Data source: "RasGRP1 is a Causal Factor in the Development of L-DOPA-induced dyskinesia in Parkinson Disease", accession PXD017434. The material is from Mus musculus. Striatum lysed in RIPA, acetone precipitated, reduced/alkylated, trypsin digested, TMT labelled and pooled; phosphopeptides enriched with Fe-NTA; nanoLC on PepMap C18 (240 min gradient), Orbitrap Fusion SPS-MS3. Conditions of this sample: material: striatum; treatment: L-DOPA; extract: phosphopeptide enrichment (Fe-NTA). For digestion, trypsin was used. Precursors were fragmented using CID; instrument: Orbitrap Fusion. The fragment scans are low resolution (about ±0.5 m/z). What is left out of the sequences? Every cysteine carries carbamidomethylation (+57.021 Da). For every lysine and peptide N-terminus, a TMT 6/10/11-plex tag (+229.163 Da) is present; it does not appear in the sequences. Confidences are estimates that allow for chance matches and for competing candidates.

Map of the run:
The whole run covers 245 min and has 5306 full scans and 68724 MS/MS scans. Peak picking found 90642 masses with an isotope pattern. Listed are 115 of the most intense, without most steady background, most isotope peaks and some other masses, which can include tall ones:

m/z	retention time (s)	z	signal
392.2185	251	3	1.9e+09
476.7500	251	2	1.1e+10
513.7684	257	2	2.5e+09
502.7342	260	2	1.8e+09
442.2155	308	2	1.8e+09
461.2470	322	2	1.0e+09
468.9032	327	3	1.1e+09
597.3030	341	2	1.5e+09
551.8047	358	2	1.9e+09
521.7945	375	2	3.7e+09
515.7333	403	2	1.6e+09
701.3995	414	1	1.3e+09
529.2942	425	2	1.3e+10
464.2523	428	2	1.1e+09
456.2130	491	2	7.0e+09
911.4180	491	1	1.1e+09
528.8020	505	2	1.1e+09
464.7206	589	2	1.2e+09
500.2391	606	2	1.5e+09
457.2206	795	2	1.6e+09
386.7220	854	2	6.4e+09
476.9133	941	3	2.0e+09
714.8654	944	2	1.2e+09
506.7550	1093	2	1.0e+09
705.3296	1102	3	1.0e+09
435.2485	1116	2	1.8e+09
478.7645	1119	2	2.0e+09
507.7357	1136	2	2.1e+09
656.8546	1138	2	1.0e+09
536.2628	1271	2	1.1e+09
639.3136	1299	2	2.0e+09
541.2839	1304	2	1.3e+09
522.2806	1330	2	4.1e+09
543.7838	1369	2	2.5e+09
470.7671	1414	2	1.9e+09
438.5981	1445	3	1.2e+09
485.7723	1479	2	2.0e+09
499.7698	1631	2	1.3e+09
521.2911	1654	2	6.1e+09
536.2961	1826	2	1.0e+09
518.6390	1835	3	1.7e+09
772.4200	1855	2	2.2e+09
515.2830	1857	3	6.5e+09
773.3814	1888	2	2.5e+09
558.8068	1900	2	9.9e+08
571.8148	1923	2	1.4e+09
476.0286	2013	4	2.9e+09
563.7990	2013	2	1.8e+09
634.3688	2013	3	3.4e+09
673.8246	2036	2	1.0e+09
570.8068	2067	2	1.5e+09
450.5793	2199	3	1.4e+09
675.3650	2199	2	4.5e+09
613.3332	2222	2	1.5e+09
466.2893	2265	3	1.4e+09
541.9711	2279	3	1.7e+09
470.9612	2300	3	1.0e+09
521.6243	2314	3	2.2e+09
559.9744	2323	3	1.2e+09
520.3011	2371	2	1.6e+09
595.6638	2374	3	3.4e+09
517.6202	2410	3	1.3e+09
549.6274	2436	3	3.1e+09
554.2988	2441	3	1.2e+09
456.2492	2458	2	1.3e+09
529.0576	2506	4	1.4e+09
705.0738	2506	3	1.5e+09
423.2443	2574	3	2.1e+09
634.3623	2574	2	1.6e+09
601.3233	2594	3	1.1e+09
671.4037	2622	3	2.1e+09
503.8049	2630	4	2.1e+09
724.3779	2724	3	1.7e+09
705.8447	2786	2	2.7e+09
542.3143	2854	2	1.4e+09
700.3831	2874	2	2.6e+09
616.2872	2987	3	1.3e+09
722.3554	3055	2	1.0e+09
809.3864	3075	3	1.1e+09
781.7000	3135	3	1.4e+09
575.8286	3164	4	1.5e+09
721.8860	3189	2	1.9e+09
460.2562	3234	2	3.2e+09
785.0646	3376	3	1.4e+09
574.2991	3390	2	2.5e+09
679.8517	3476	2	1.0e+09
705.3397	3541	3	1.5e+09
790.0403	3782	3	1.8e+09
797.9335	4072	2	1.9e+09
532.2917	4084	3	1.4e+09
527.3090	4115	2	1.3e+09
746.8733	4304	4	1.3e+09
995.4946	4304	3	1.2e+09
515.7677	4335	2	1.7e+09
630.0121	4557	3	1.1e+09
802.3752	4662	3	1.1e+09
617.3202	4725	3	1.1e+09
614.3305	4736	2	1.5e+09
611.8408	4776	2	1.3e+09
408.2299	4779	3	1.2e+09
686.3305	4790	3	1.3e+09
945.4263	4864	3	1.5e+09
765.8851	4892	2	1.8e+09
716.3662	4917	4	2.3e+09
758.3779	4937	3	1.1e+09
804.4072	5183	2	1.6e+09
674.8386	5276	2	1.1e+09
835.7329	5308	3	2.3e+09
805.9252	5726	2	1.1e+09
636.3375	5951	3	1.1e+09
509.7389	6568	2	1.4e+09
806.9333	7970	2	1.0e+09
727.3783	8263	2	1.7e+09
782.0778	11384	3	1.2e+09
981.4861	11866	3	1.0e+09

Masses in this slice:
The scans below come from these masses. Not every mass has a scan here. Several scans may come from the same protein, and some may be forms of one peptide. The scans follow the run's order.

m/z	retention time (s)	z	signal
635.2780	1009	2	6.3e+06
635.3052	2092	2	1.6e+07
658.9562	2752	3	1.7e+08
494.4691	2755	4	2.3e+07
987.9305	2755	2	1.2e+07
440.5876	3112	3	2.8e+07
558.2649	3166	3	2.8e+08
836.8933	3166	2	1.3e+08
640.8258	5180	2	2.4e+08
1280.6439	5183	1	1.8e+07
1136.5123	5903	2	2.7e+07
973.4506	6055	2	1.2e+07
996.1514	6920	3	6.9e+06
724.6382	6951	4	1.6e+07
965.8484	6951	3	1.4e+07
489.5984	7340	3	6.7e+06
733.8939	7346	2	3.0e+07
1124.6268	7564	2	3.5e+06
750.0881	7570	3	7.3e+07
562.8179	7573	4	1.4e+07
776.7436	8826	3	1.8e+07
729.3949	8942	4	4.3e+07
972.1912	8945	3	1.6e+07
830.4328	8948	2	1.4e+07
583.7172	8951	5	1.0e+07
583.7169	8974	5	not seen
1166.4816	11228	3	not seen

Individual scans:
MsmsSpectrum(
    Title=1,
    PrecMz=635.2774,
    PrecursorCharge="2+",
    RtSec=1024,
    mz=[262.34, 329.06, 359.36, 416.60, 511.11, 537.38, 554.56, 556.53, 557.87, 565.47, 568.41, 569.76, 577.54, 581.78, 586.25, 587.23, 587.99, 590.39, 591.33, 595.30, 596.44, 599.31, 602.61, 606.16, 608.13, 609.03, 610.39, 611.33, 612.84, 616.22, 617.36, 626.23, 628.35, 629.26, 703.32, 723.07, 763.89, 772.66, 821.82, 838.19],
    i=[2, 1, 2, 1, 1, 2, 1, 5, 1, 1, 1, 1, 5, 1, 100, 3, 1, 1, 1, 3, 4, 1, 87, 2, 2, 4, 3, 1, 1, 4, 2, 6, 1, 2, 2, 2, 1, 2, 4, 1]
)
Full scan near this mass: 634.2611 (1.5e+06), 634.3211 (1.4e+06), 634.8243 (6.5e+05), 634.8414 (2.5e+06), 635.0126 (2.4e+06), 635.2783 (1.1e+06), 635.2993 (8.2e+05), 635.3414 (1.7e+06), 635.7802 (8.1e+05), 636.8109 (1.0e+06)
Interpretation: EQS[Phospho]PCPSR [85%]
Annotated peaks: 262.34 [y2], 616.22 [y5], 556.53 [b3-H3PO4], 586.25 [prec-H3PO4^2], 617.36 [y5 M+1]

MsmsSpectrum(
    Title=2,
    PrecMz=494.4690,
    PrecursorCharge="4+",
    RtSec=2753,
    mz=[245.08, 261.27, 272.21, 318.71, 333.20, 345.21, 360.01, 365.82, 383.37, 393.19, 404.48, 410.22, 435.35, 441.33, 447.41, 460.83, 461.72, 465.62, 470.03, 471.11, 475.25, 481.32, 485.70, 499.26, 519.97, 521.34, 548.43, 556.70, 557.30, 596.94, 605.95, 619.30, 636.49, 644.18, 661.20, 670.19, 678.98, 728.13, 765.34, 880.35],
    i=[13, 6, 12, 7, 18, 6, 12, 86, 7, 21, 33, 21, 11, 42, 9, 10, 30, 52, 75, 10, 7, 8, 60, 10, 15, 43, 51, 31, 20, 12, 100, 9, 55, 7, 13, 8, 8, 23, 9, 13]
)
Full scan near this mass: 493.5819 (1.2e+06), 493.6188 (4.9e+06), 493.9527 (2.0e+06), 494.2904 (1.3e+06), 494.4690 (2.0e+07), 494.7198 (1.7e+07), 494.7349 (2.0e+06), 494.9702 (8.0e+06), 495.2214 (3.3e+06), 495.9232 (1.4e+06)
Interpretation: YQDEDGPHDHS[Phospho]LPR [99%]
Annotated peaks: 272.21 [y2], 345.21 [y5^2], 519.97 [y8^2], 548.43 [y9^2], 365.82 [y9^3], 605.95 [y10^2], 404.48 [y10^3], 670.19 [y11^2], 447.41 [y11^3], 728.13 [y12^2], 485.70 [y12^3], 393.19 [b1], 521.34 [b2], 261.27 [b2^2], 636.49 [b3], 318.71 [b3^2], 765.34 [b4], 383.37 [b4^2], 880.35 [b5], 644.18 [b9^2], 475.25 [b10^3], 499.26 [y9-H3PO4^2], 596.94 [y10-H2O^2], 678.98 [y12-H3PO4^2], 619.30 [b3-NH3], 470.03 [prec-H3PO4^4]

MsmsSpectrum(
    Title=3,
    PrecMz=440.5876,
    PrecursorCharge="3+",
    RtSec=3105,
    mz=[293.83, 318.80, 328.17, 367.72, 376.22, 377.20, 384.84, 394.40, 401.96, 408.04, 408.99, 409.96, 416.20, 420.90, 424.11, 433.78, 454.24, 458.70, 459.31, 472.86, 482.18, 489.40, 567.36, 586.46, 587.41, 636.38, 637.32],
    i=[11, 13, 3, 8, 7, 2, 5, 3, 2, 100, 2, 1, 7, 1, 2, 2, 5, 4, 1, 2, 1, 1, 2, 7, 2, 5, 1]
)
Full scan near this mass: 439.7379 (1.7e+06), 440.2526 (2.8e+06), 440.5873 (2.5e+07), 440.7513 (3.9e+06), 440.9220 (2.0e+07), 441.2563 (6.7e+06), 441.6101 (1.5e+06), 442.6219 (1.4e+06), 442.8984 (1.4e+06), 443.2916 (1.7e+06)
Interpretation: SHIS[Phospho]PIK [50%]; or SHIS[Phospho]PLK [50%]
I/L variants: identical fragment masses.
Annotated peaks for the leading candidate: 376.22 [y1], 586.46 [y3], 293.83 [y3^2], 433.78 [y5^2], 454.24 [b2], 416.20 [b5^2], 328.17 [y4-H3PO4^2], 384.84 [y5-H3PO4^2], 636.38 [b4-H3PO4], 318.80 [b4-H3PO4^2], 408.04 [prec-H3PO4^3], 377.20 [y1 M+1], 587.41 [y3 M+1], 637.32 [b4-H3PO4 M+1]

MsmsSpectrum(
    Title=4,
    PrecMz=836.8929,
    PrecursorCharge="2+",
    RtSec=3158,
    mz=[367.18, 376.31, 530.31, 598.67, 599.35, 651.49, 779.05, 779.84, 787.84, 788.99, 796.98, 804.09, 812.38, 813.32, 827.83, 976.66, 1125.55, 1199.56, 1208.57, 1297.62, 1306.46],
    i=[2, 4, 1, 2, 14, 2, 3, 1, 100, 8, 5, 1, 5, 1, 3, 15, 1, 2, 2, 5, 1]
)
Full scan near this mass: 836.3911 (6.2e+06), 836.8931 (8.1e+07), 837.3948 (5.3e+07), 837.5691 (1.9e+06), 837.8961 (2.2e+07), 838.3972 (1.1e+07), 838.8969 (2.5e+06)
Interpretation: HYS[Phospho]PVECDK [99%]
Annotated peaks: 376.31 [y1], 651.49 [y3], 976.66 [y6], 530.31 [b2], 1297.62 [b8], 1125.55 [y7-H2O], 1208.57 [y8-H3PO4], 599.35 [b3-H3PO4], 1199.56 [b8-H3PO4], 787.84 [prec-H3PO4^2], 827.83 [prec-H2O^2]

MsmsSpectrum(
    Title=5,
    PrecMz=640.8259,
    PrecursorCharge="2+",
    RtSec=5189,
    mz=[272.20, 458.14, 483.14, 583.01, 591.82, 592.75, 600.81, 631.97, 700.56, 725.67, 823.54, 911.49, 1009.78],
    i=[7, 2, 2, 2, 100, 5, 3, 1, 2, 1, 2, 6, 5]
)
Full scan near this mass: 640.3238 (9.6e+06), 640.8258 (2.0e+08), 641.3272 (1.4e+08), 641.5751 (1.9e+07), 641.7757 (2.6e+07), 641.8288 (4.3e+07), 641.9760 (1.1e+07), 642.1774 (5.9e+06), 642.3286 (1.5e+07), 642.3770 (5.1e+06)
Interpretation: AIS[Phospho]LEGEPR [90%]
Annotated peaks: 272.20 [y2], 458.14 [y4], 823.54 [b5], 1009.78 [b7], 483.14 [b3-H3PO4], 725.67 [b5-H3PO4], 911.49 [b7-H3PO4], 591.82 [prec-H3PO4^2]

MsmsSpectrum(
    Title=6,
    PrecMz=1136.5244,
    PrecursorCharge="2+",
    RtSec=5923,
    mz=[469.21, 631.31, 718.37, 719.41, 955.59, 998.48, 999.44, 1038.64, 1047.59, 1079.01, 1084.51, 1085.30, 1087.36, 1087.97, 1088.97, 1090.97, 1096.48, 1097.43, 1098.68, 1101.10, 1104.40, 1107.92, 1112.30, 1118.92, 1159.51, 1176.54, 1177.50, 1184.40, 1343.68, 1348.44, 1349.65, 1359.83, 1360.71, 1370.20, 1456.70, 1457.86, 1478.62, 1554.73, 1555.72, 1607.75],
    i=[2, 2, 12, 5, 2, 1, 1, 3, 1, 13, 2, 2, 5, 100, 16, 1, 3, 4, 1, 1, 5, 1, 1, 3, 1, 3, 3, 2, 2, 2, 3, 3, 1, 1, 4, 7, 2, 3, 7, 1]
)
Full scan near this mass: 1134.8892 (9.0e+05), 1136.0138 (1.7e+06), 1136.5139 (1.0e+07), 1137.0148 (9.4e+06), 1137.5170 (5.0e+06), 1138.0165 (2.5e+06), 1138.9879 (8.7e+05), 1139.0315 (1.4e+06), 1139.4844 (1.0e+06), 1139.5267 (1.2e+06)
Interpretation: unassigned

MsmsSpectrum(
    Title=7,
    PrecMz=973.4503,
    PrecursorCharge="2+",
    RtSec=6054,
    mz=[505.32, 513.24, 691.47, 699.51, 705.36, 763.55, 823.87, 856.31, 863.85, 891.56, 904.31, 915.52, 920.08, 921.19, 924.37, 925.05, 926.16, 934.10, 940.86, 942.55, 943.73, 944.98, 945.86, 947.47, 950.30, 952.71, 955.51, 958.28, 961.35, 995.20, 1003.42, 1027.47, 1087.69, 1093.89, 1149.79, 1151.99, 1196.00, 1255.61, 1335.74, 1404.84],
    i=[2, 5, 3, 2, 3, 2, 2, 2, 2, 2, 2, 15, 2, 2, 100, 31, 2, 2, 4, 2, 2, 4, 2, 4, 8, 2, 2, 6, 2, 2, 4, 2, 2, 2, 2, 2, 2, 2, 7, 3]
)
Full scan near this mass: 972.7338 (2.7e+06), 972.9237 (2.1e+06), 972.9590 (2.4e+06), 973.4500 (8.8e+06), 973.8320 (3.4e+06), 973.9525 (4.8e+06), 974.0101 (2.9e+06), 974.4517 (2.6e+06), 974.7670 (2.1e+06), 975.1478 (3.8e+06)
Interpretation: TLS[Phospho]GEEEAESVGVSSR [80%]; or T[Phospho]LSGEEEAESVGVSSR [10%]
Too few site-determining ions to place the modification firmly.
Annotated peaks for the leading candidate: 505.32 [y5], 691.47 [y7], 1335.74 [y13], 1255.61 [b9], 1404.84 [y14-H3PO4], 699.51 [b5-H3PO4], 924.37 [prec-H3PO4^2]

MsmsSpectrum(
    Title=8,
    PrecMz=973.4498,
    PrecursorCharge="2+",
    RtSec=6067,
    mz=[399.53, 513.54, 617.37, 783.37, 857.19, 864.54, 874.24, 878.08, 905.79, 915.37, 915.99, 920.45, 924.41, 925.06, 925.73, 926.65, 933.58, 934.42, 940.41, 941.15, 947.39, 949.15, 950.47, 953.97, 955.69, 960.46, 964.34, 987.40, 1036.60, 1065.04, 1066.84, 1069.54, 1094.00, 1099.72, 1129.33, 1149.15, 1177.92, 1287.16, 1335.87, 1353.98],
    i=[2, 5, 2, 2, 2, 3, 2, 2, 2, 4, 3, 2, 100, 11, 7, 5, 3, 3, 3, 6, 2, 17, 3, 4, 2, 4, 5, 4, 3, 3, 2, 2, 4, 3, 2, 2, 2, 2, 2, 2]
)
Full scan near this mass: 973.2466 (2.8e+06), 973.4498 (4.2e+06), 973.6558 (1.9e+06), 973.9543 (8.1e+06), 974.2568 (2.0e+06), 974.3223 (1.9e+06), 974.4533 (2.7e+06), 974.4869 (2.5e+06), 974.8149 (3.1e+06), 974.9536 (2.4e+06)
Interpretation: TLS[Phospho]GEEEAESVGVSSR [45%]; or T[Phospho]LSGEEEAESVGVSSR [10%]
Too few site-determining ions to place the modification firmly.
Annotated peaks for the leading candidate: 513.54 [b3-H3PO4], 924.41 [prec-H3PO4^2]

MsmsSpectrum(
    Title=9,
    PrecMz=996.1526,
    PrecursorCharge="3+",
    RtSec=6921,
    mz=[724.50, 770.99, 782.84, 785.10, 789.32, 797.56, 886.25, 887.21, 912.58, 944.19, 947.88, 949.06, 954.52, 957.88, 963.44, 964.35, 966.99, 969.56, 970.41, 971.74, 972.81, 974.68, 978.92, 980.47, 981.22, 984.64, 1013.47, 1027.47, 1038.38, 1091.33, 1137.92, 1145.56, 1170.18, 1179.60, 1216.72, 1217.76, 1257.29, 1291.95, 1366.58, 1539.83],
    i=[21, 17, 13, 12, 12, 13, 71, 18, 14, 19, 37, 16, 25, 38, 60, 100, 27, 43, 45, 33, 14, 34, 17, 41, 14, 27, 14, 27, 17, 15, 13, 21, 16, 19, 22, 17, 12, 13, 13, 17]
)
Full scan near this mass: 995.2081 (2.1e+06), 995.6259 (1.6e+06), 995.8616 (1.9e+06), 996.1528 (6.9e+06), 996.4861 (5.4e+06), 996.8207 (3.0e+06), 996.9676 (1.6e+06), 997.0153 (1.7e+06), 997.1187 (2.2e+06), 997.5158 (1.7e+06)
Interpretation: HMLGEDDYTRPPEPVYS[Phospho]TVNK [40%]; or HMLGEDDYTRPPEPVY[Phospho]STVNK [30%]; or HMLGEDDYTRPPEPVYST[Phospho]VNK [20%]
Too few site-determining ions to place the modification firmly.
Annotated peaks for the leading candidate: 1216.72 [y8], 1539.83 [y11], 980.47 [y14^2], 1038.38 [y15^2], 797.56 [b5], 912.58 [b6], 1027.47 [b7], 724.50 [b10^2], 886.25 [b13^2], 971.74 [y14-H2O^2], 1257.29 [b20-H3PO4^2], 963.44 [prec-H3PO4^3], 1217.76 [y8 M+1]

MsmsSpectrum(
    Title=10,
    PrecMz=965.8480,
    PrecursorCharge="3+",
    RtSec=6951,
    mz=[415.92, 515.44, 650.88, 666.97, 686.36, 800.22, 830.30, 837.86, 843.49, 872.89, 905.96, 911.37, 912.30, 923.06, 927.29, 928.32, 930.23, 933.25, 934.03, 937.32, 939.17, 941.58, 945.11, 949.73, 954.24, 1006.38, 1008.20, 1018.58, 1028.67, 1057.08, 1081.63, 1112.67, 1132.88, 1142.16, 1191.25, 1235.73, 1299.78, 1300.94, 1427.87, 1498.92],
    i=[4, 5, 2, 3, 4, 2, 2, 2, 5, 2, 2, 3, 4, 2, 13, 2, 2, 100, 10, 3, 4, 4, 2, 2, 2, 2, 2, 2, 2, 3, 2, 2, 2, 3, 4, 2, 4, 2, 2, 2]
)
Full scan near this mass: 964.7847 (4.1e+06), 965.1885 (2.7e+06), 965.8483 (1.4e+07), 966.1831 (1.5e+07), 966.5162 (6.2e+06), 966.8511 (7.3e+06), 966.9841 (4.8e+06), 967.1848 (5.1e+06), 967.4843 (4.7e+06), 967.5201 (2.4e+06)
Interpretation: VADGQIST[Phospho]EVSEAPVASDKPK [45%]; or VADGQIS[Phospho]TEVSEAPVASDKPK [40%]
Too few site-determining ions to place the modification firmly.
Annotated peaks for the leading candidate: 415.92 [y3^2], 1299.78 [y8], 843.49 [y12^2], 1191.25 [y18^2], 515.44 [b3], 949.73 [y14-H3PO4^2], 1142.16 [y18-H3PO4^2], 800.22 [y19-H3PO4^3], 1427.87 [b12-H3PO4], 927.29 [b17-H3PO4^2], 933.25 [prec-H3PO4^3], 1300.94 [y8 M+1]

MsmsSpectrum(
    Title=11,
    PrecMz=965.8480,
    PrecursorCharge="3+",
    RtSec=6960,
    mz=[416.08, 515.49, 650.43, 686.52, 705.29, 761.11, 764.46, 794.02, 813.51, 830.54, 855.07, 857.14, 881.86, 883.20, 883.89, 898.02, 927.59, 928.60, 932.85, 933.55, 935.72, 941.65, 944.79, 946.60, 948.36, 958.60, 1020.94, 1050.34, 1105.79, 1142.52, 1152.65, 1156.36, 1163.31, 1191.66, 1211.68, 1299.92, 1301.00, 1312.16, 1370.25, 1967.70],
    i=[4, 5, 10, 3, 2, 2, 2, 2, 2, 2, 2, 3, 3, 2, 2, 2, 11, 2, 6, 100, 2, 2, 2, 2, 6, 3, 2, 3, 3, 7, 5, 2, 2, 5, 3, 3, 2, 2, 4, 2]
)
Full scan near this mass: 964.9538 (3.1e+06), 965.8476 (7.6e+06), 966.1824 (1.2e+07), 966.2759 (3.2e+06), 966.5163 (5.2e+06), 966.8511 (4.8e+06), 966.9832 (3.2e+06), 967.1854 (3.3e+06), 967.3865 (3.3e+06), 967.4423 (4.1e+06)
Interpretation: VADGQIS[Phospho]TEVSEAPVASDKPK [80%]; or VADGQIST[Phospho]EVSEAPVASDKPK [5%]
Too few site-determining ions to place the modification firmly.
Annotated peaks for the leading candidate: 830.54 [y3], 416.08 [y3^2], 1299.92 [y8], 958.60 [y14^2], 515.49 [b3], 813.51 [b6], 1142.52 [y18-H3PO4^2], 1163.31 [b19-H3PO4^2], 933.55 [prec-H3PO4^3], 1301.00 [y8 M+1]

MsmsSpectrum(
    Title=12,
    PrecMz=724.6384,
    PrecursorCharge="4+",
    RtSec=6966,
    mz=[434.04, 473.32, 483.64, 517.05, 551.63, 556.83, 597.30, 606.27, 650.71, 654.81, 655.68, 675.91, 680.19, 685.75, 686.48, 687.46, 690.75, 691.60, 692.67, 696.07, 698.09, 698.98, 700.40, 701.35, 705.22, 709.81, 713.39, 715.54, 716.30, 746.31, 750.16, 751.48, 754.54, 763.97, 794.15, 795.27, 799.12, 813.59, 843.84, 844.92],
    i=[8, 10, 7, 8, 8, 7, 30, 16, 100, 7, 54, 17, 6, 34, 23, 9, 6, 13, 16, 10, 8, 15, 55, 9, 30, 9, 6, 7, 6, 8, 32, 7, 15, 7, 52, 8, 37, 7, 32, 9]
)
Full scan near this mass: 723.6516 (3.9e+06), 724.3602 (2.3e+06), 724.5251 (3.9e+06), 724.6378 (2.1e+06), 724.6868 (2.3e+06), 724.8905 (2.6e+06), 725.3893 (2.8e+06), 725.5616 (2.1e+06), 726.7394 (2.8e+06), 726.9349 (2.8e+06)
Interpretation: VADGQIS[Phospho]TEVSEAPVASDKPK [65%]; or VADGQIST[Phospho]EVSEAPVASDKPK [25%]
Too few site-determining ions to place the modification firmly.
Annotated peaks for the leading candidate: 473.32 [y2], 517.05 [y5^2], 650.71 [y8^2], 794.15 [y11^2], 843.84 [y12^2], 655.68 [b10^2], 698.98 [b11^2], 799.12 [b13^2], 754.54 [b12-H2O^2], 750.16 [b13-H3PO4^2 or y10^2]

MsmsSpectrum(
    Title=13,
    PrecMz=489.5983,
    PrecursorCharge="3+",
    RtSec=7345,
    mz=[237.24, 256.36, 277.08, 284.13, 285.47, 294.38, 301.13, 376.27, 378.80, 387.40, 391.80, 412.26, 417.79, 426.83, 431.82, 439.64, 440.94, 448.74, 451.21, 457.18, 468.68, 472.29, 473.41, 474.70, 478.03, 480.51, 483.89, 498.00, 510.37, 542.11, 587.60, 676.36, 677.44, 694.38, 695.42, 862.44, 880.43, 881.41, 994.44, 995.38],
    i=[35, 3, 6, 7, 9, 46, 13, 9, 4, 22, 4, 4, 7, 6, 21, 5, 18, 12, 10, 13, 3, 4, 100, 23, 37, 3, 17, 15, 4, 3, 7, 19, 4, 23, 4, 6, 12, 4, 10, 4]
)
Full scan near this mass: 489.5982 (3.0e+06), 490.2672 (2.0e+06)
Interpretation: LS[Phospho]PSWNPK [99%]
Annotated peaks: 376.27 [y1], 473.41 [y2], 237.24 [y2^2], 294.38 [y3^2], 387.40 [y4^2], 510.37 [b2], 694.38 [b4], 880.43 [b5], 440.94 [b5^2], 994.44 [b6], 498.00 [b6^2], 412.26 [b2-H3PO4], 676.36 [b4-H2O], 862.44 [b5-H2O], 391.80 [b5-H3PO4^2], 431.82 [b5-H2O^2], 448.74 [b6-H3PO4^2], 457.18 [prec-H3PO4^3], 483.89 [prec-H2O^3], 677.44 [b4-H2O M+1], 695.42 [b4 M+1], 881.41 [b5 M+1], 995.38 [b6 M+1]

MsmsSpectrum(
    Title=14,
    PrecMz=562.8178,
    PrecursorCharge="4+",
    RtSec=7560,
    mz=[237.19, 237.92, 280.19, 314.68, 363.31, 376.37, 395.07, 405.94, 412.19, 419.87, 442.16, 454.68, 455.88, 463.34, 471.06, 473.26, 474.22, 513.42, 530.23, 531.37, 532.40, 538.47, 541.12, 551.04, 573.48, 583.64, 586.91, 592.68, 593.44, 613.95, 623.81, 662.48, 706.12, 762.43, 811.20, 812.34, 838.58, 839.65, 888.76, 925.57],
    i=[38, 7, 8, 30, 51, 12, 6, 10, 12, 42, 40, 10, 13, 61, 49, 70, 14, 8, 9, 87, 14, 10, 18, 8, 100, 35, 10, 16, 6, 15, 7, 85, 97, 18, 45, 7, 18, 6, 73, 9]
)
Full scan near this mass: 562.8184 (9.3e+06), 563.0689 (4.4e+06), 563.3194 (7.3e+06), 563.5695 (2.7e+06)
Interpretation: TSLPPISPGRY[Phospho]SPIPK [65%]; or TSLPPISPGRYS[Phospho]PIPK [35%]
Too few site-determining ions to place the modification firmly.
Annotated peaks for the leading candidate: 376.37 [y1], 473.26 [y2], 237.19 [y2^2], 613.95 [y8^2], 662.48 [y9^2], 442.16 [y9^3], 706.12 [y10^2], 471.06 [y10^3], 762.43 [y11^2], 811.20 [y12^2], 573.48 [y13^3], 531.37 [b3], 314.68 [b4^2], 838.58 [b6], 925.57 [b7], 888.76 [b14^2], 513.42 [b3-H2O], 474.22 [y2 M+1], 532.40 [b3 M+1], 839.65 [b6 M+1]

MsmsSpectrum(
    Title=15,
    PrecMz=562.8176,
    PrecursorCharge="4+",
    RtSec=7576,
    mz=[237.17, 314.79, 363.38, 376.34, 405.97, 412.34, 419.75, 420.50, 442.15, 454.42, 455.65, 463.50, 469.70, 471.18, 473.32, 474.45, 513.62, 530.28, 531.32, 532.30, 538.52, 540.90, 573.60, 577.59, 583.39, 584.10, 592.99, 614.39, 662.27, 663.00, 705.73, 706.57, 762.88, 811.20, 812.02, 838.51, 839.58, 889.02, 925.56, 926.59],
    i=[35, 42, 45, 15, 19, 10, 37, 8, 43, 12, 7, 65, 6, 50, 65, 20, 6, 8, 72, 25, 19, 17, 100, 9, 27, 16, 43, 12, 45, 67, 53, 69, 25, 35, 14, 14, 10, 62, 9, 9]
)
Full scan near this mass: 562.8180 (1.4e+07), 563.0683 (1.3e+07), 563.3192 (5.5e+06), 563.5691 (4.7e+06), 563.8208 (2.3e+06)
Interpretation: TSLPPISPGRYS[Phospho]PIPK [60%]; or TSLPPISPGRY[Phospho]SPIPK [30%]
Too few site-determining ions to place the modification firmly.
Annotated peaks for the leading candidate: 376.34 [y1], 473.32 [y2], 237.17 [y2^2], 662.27 [y9^2], 442.15 [y9^3], 705.73 [y10^2], 471.18 [y10^3], 762.88 [y11^2], 811.20 [y12^2], 573.60 [y13^3], 531.32 [b3], 838.51 [b6], 925.56 [b7], 538.52 [prec-H3PO4^4], 474.45 [y2 M+1], 532.30 [b3 M+1]

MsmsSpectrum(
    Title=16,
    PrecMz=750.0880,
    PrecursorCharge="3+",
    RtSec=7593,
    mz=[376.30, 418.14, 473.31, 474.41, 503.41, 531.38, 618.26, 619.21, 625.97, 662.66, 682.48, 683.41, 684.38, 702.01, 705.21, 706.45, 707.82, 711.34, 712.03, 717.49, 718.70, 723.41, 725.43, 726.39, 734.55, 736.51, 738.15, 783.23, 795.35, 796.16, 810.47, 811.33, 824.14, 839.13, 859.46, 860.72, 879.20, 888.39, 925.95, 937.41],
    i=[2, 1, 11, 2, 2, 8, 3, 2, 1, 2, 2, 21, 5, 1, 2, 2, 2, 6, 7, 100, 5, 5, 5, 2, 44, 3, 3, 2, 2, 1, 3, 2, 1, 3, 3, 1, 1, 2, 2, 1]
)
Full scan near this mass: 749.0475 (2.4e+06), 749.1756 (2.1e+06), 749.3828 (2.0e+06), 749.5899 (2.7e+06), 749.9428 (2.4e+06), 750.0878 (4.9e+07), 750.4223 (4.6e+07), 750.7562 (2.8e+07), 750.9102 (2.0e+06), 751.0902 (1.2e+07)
Interpretation: TSLPPISPGRYS[Phospho]PIPK [95%]
Annotated peaks: 376.30 [y1], 473.31 [y2], 683.41 [y4], 859.46 [y13^2], 725.43 [b5], 734.55 [b12-H3PO4^2], 531.38 [b3 or b9-H2O^2], 717.49 [prec-H3PO4^3], 474.41 [y2 M+1], 684.38 [y4 M+1], 726.39 [b5 M+1]

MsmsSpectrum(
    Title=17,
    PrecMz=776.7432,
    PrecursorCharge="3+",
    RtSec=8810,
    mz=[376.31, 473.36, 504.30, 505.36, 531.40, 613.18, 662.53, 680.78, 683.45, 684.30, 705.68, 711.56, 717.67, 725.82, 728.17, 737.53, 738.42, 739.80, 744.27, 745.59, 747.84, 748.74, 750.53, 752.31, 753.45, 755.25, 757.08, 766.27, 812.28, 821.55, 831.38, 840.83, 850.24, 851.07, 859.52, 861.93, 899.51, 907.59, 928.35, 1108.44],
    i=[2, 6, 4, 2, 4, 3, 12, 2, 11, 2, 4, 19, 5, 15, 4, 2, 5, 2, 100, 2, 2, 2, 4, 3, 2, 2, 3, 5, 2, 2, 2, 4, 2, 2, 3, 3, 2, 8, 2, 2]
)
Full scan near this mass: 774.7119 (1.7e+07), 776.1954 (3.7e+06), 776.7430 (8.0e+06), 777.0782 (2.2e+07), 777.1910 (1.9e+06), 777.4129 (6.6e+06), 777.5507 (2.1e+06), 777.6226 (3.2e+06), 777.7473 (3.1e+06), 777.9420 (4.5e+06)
Relative to scan 16, this peptide measures about 79.97 Da heavier. Recurring here: that scan's y1, y2 and y4. Shifted by that mass, divided by the ion's charge: scan 16's y13^2 to 899.51.
Interpretation: TSLPPIS[Phospho]PGRYS[Phospho]PIPK [95%]
Annotated peaks: 376.31 [y1], 473.36 [y2], 683.45 [y4], 662.53 [y9^2], 899.51 [y13^2], 531.40 [b3], 907.59 [b7-H3PO4], 744.27 [prec-H3PO4^3], 684.30 [y4 M+1]

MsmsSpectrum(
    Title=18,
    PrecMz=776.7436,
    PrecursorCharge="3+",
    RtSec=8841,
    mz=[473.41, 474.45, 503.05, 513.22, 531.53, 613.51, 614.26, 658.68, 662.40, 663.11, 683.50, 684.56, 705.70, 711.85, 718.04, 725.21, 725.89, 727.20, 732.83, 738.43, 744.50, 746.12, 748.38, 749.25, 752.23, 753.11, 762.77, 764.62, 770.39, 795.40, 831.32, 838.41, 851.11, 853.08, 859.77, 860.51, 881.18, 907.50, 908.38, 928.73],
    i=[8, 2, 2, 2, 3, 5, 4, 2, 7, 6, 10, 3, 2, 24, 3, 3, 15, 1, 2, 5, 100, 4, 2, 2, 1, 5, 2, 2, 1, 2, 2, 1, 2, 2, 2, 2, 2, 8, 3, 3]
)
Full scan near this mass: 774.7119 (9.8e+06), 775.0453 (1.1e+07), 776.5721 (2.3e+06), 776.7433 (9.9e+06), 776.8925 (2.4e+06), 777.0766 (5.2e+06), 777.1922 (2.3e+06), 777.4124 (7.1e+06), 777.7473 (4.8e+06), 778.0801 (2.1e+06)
Same precursor as scan 17. Recurring here: scan 17's y2, y4 and y9^2.
Interpretation: TSLPPIS[Phospho]PGRYS[Phospho]PIPK [70%]; or TSLPPIS[Phospho]PGRY[Phospho]SPIPK [25%]
Too few site-determining ions to place the modification firmly.
Annotated peaks for the leading candidate: 473.41 [y2], 683.50 [y4], 662.40 [y9^2], 746.12 [y10^2], 613.51 [y9-H3PO4^2], 744.50 [prec-H3PO4^3], 474.45 [y2 M+1], 684.56 [y4 M+1]

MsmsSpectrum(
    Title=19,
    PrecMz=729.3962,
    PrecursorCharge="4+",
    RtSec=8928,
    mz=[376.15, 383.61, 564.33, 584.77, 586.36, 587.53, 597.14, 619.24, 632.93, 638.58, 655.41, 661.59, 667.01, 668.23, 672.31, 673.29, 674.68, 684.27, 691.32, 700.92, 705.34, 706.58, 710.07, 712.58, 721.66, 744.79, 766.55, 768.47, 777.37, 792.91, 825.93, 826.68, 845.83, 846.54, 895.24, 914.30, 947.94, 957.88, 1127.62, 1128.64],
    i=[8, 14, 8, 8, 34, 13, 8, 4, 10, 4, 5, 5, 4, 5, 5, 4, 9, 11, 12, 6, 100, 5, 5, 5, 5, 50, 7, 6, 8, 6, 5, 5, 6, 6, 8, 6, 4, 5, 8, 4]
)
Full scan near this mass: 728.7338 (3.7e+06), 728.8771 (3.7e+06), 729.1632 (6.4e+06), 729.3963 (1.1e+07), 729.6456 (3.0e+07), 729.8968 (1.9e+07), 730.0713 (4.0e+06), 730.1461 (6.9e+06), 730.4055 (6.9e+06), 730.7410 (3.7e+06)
Interpretation: NLSQIENVHGYVLQSHIS[Phospho]PLK [75%]; or NLSQIENVHGYVLQS[Phospho]HISPLK [20%]
Too few site-determining ions to place the modification firmly.
Annotated peaks for the leading candidate: 376.15 [y1], 586.36 [y3], 825.93 [y12^2], 672.31 [b4], 914.30 [b6], 1127.62 [b8], 632.93 [b9^2], 655.41 [y4-H3PO4], 895.24 [y14-H3PO4^2], 744.79 [b18-H3PO4^3], 705.34 [prec-H3PO4^4], 587.53 [y3 M+1], 1128.64 [b8 M+1]

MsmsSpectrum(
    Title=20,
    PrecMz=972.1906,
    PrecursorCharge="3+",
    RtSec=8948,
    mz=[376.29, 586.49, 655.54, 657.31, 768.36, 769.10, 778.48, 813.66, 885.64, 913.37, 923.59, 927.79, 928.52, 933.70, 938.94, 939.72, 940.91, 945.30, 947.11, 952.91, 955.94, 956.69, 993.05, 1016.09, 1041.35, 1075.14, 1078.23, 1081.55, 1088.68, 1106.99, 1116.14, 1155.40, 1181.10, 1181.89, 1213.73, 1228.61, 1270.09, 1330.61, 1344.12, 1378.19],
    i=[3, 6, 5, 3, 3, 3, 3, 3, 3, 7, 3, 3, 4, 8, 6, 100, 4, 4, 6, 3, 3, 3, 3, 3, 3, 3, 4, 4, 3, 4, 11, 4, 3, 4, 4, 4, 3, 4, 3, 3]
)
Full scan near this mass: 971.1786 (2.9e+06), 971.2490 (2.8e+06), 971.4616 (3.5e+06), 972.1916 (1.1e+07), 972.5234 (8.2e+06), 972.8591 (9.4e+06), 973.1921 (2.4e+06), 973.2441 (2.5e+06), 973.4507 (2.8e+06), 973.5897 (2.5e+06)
Interpretation: NLSQIENVHGYVLQSHIS[Phospho]PLK [80%]
Annotated peaks: 376.29 [y1], 586.49 [y3], 956.69 [b15^2], 1081.55 [b17^2], 1213.73 [b19^2], 1270.09 [b20^2], 1116.14 [b18-H3PO4^2], 939.72 [prec-H3PO4^3]

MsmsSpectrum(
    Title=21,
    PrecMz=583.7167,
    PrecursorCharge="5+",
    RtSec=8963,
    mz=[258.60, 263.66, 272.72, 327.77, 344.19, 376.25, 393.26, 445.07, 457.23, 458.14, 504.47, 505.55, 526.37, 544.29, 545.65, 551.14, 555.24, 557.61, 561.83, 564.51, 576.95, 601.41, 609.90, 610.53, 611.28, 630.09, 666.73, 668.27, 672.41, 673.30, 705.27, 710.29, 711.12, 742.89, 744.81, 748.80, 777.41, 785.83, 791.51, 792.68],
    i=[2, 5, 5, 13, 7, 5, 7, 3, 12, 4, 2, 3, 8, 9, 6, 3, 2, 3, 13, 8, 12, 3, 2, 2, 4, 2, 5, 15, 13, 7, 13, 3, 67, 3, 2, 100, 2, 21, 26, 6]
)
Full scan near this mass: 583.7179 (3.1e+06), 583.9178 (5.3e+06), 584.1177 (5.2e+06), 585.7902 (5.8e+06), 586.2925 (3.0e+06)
Interpretation: NLSQIENVHGYVLQS[Phospho]HISPLK [55%]; or NLSQIENVHGYVLQSHIS[Phospho]PLK [45%]
Too few site-determining ions to place the modification firmly.
Annotated peaks for the leading candidate: 376.25 [y1], 711.12 [y16^3], 344.19 [b1], 457.23 [b2], 544.29 [b3], 672.41 [b4], 742.89 [b11^2], 748.80 [y17^3 or y11-H3PO4^2], 458.14 [b2 M+1]

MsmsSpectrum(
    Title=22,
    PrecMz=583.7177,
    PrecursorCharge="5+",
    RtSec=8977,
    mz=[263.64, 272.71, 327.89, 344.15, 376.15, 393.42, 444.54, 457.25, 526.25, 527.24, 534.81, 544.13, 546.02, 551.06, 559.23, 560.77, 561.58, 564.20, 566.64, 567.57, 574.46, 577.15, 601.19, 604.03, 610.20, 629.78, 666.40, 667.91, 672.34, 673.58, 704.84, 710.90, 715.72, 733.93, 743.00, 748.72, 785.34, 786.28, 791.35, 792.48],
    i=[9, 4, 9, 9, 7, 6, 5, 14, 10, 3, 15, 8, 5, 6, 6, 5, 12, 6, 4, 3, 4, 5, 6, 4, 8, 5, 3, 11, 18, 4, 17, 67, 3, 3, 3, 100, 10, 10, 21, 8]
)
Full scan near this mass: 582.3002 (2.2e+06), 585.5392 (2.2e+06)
Interpretation: NLSQIENVHGYVLQSHIS[Phospho]PLK [50%]; or NLSQIENVHGYVLQS[Phospho]HISPLK [50%]
Too few site-determining ions to place the modification firmly.
Annotated peaks for the leading candidate: 376.15 [y1], 667.91 [y15^3], 710.90 [y16^3], 791.35 [y18^3], 344.15 [b1], 457.25 [b2], 672.34 [b4], 785.34 [b5], 560.77 [y8-H3PO4^2], 526.25 [b3-H2O], 748.72 [y17^3 or y11-H3PO4^2]

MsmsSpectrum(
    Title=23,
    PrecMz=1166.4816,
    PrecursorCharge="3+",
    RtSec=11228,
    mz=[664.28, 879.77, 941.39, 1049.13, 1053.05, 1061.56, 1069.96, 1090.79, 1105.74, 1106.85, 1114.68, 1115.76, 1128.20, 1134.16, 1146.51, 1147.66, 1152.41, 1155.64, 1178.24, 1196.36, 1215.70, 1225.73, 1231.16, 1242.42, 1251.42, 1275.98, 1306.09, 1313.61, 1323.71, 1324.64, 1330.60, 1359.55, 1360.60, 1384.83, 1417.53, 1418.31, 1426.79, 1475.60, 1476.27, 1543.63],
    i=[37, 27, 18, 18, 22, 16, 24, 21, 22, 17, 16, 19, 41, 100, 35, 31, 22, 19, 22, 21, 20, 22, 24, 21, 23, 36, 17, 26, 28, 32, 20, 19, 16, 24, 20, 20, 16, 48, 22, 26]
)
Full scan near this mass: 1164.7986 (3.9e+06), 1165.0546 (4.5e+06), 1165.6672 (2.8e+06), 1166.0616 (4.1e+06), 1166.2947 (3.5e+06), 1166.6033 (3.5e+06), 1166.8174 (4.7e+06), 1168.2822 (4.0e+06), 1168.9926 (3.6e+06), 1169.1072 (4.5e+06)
Interpretation: SAVHYDEDSGS[Phospho]EEET[Phospho]LQYFSAVDPNYR [10%]; or SAVHYDEDS[Phospho]GS[Phospho]EEETLQYFSAVDPNYR [10%]; or SAVHYDEDS[Phospho]GSEEET[Phospho]LQYFSAVDPNYR [10%]; or S[Phospho]AVHYDEDSGSEEET[Phospho]LQYFSAVDPNYR [5%]
Too few site-determining ions to place the modification firmly.
Annotated peaks for the leading candidate: 664.28 [y5], 1146.51 [b8], 1069.96 [b16^2], 1215.70 [b18^2], 1417.53 [b22^2], 1323.71 [b20-H2O^2], 1359.55 [y11 or b11-H3PO4], 1147.66 [b8 M+1]

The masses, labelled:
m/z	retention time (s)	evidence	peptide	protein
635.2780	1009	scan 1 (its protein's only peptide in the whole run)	EQS[Phospho]PCPSR	Asic4 (rests on one peptide)
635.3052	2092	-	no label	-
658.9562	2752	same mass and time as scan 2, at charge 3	YQDEDGPHDHS[Phospho]LPR	Dlg2
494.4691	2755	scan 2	YQDEDGPHDHS[Phospho]LPR	Dlg2
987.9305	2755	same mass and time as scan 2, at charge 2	YQDEDGPHDHS[Phospho]LPR	Dlg2
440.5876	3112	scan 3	SHIS[Phospho]PIK (I or L uncertain)	Dlg2 (or a close relative)
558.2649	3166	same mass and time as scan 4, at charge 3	HYS[Phospho]PVECDK	Dlg2
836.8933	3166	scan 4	HYS[Phospho]PVECDK	Dlg2
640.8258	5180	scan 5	AIS[Phospho]LEGEPR	Dlg2
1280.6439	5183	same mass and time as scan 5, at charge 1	AIS[Phospho]LEGEPR	Dlg2
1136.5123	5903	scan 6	no label	-
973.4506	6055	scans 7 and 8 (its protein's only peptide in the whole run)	TLS[Phospho]GEEEAESVGVSSR (site uncertain)	Borcs6 (rests on one peptide)
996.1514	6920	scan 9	HMLGEDDYTRPPEPVYS[Phospho]TVNK (site uncertain)	Dlg2
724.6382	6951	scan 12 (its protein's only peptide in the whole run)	VADGQIS[Phospho]TEVSEAPVASDKPK (site uncertain)	Slc6a1 (rests on one peptide)
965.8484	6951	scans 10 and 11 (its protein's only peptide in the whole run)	VADGQIS[Phospho]TEVSEAPVASDKPK (site uncertain)	Slc6a1 (rests on one peptide)
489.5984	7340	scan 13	LS[Phospho]PSWNPK	Atg2b
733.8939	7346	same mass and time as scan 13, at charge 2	LS[Phospho]PSWNPK	Atg2b
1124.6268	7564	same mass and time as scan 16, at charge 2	TSLPPISPGRYS[Phospho]PIPK	Dlg2
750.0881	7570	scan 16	TSLPPISPGRYS[Phospho]PIPK	Dlg2
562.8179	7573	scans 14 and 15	TSLPPISPGRY[Phospho]SPIPK (site uncertain)	Dlg2
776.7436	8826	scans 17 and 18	TSLPPIS[Phospho]PGRYS[Phospho]PIPK	Dlg2
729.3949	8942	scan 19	NLSQIENVHGYVLQSHIS[Phospho]PLK (site uncertain)	Dlg2
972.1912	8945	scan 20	NLSQIENVHGYVLQSHIS[Phospho]PLK (uncertain)	Dlg2, if the peptide is right
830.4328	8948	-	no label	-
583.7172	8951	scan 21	NLSQIENVHGYVLQS[Phospho]HISPLK (site uncertain)	Dlg2
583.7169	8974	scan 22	NLSQIENVHGYVLQSHIS[Phospho]PLK (site uncertain)	Dlg2
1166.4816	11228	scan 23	SAVHYDEDSGS[Phospho]EEET[Phospho]LQYFSAVDPNYR (only a guess)	Atg2b, if the peptide is right

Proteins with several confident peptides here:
- Scans 2, 3, 4, 5, 9, 14, 15, 16, 17, 18, 19, 21 and 22: 7 peptides of Disks large homolog 2 (Dlg2, Q91XM9). These scans cover residues 18-31, 48-68, 317-353, 363-371 and 412-420 of its 852 residues. 1 of the peptides could also come from a close relative. Scan 20 may belong here too.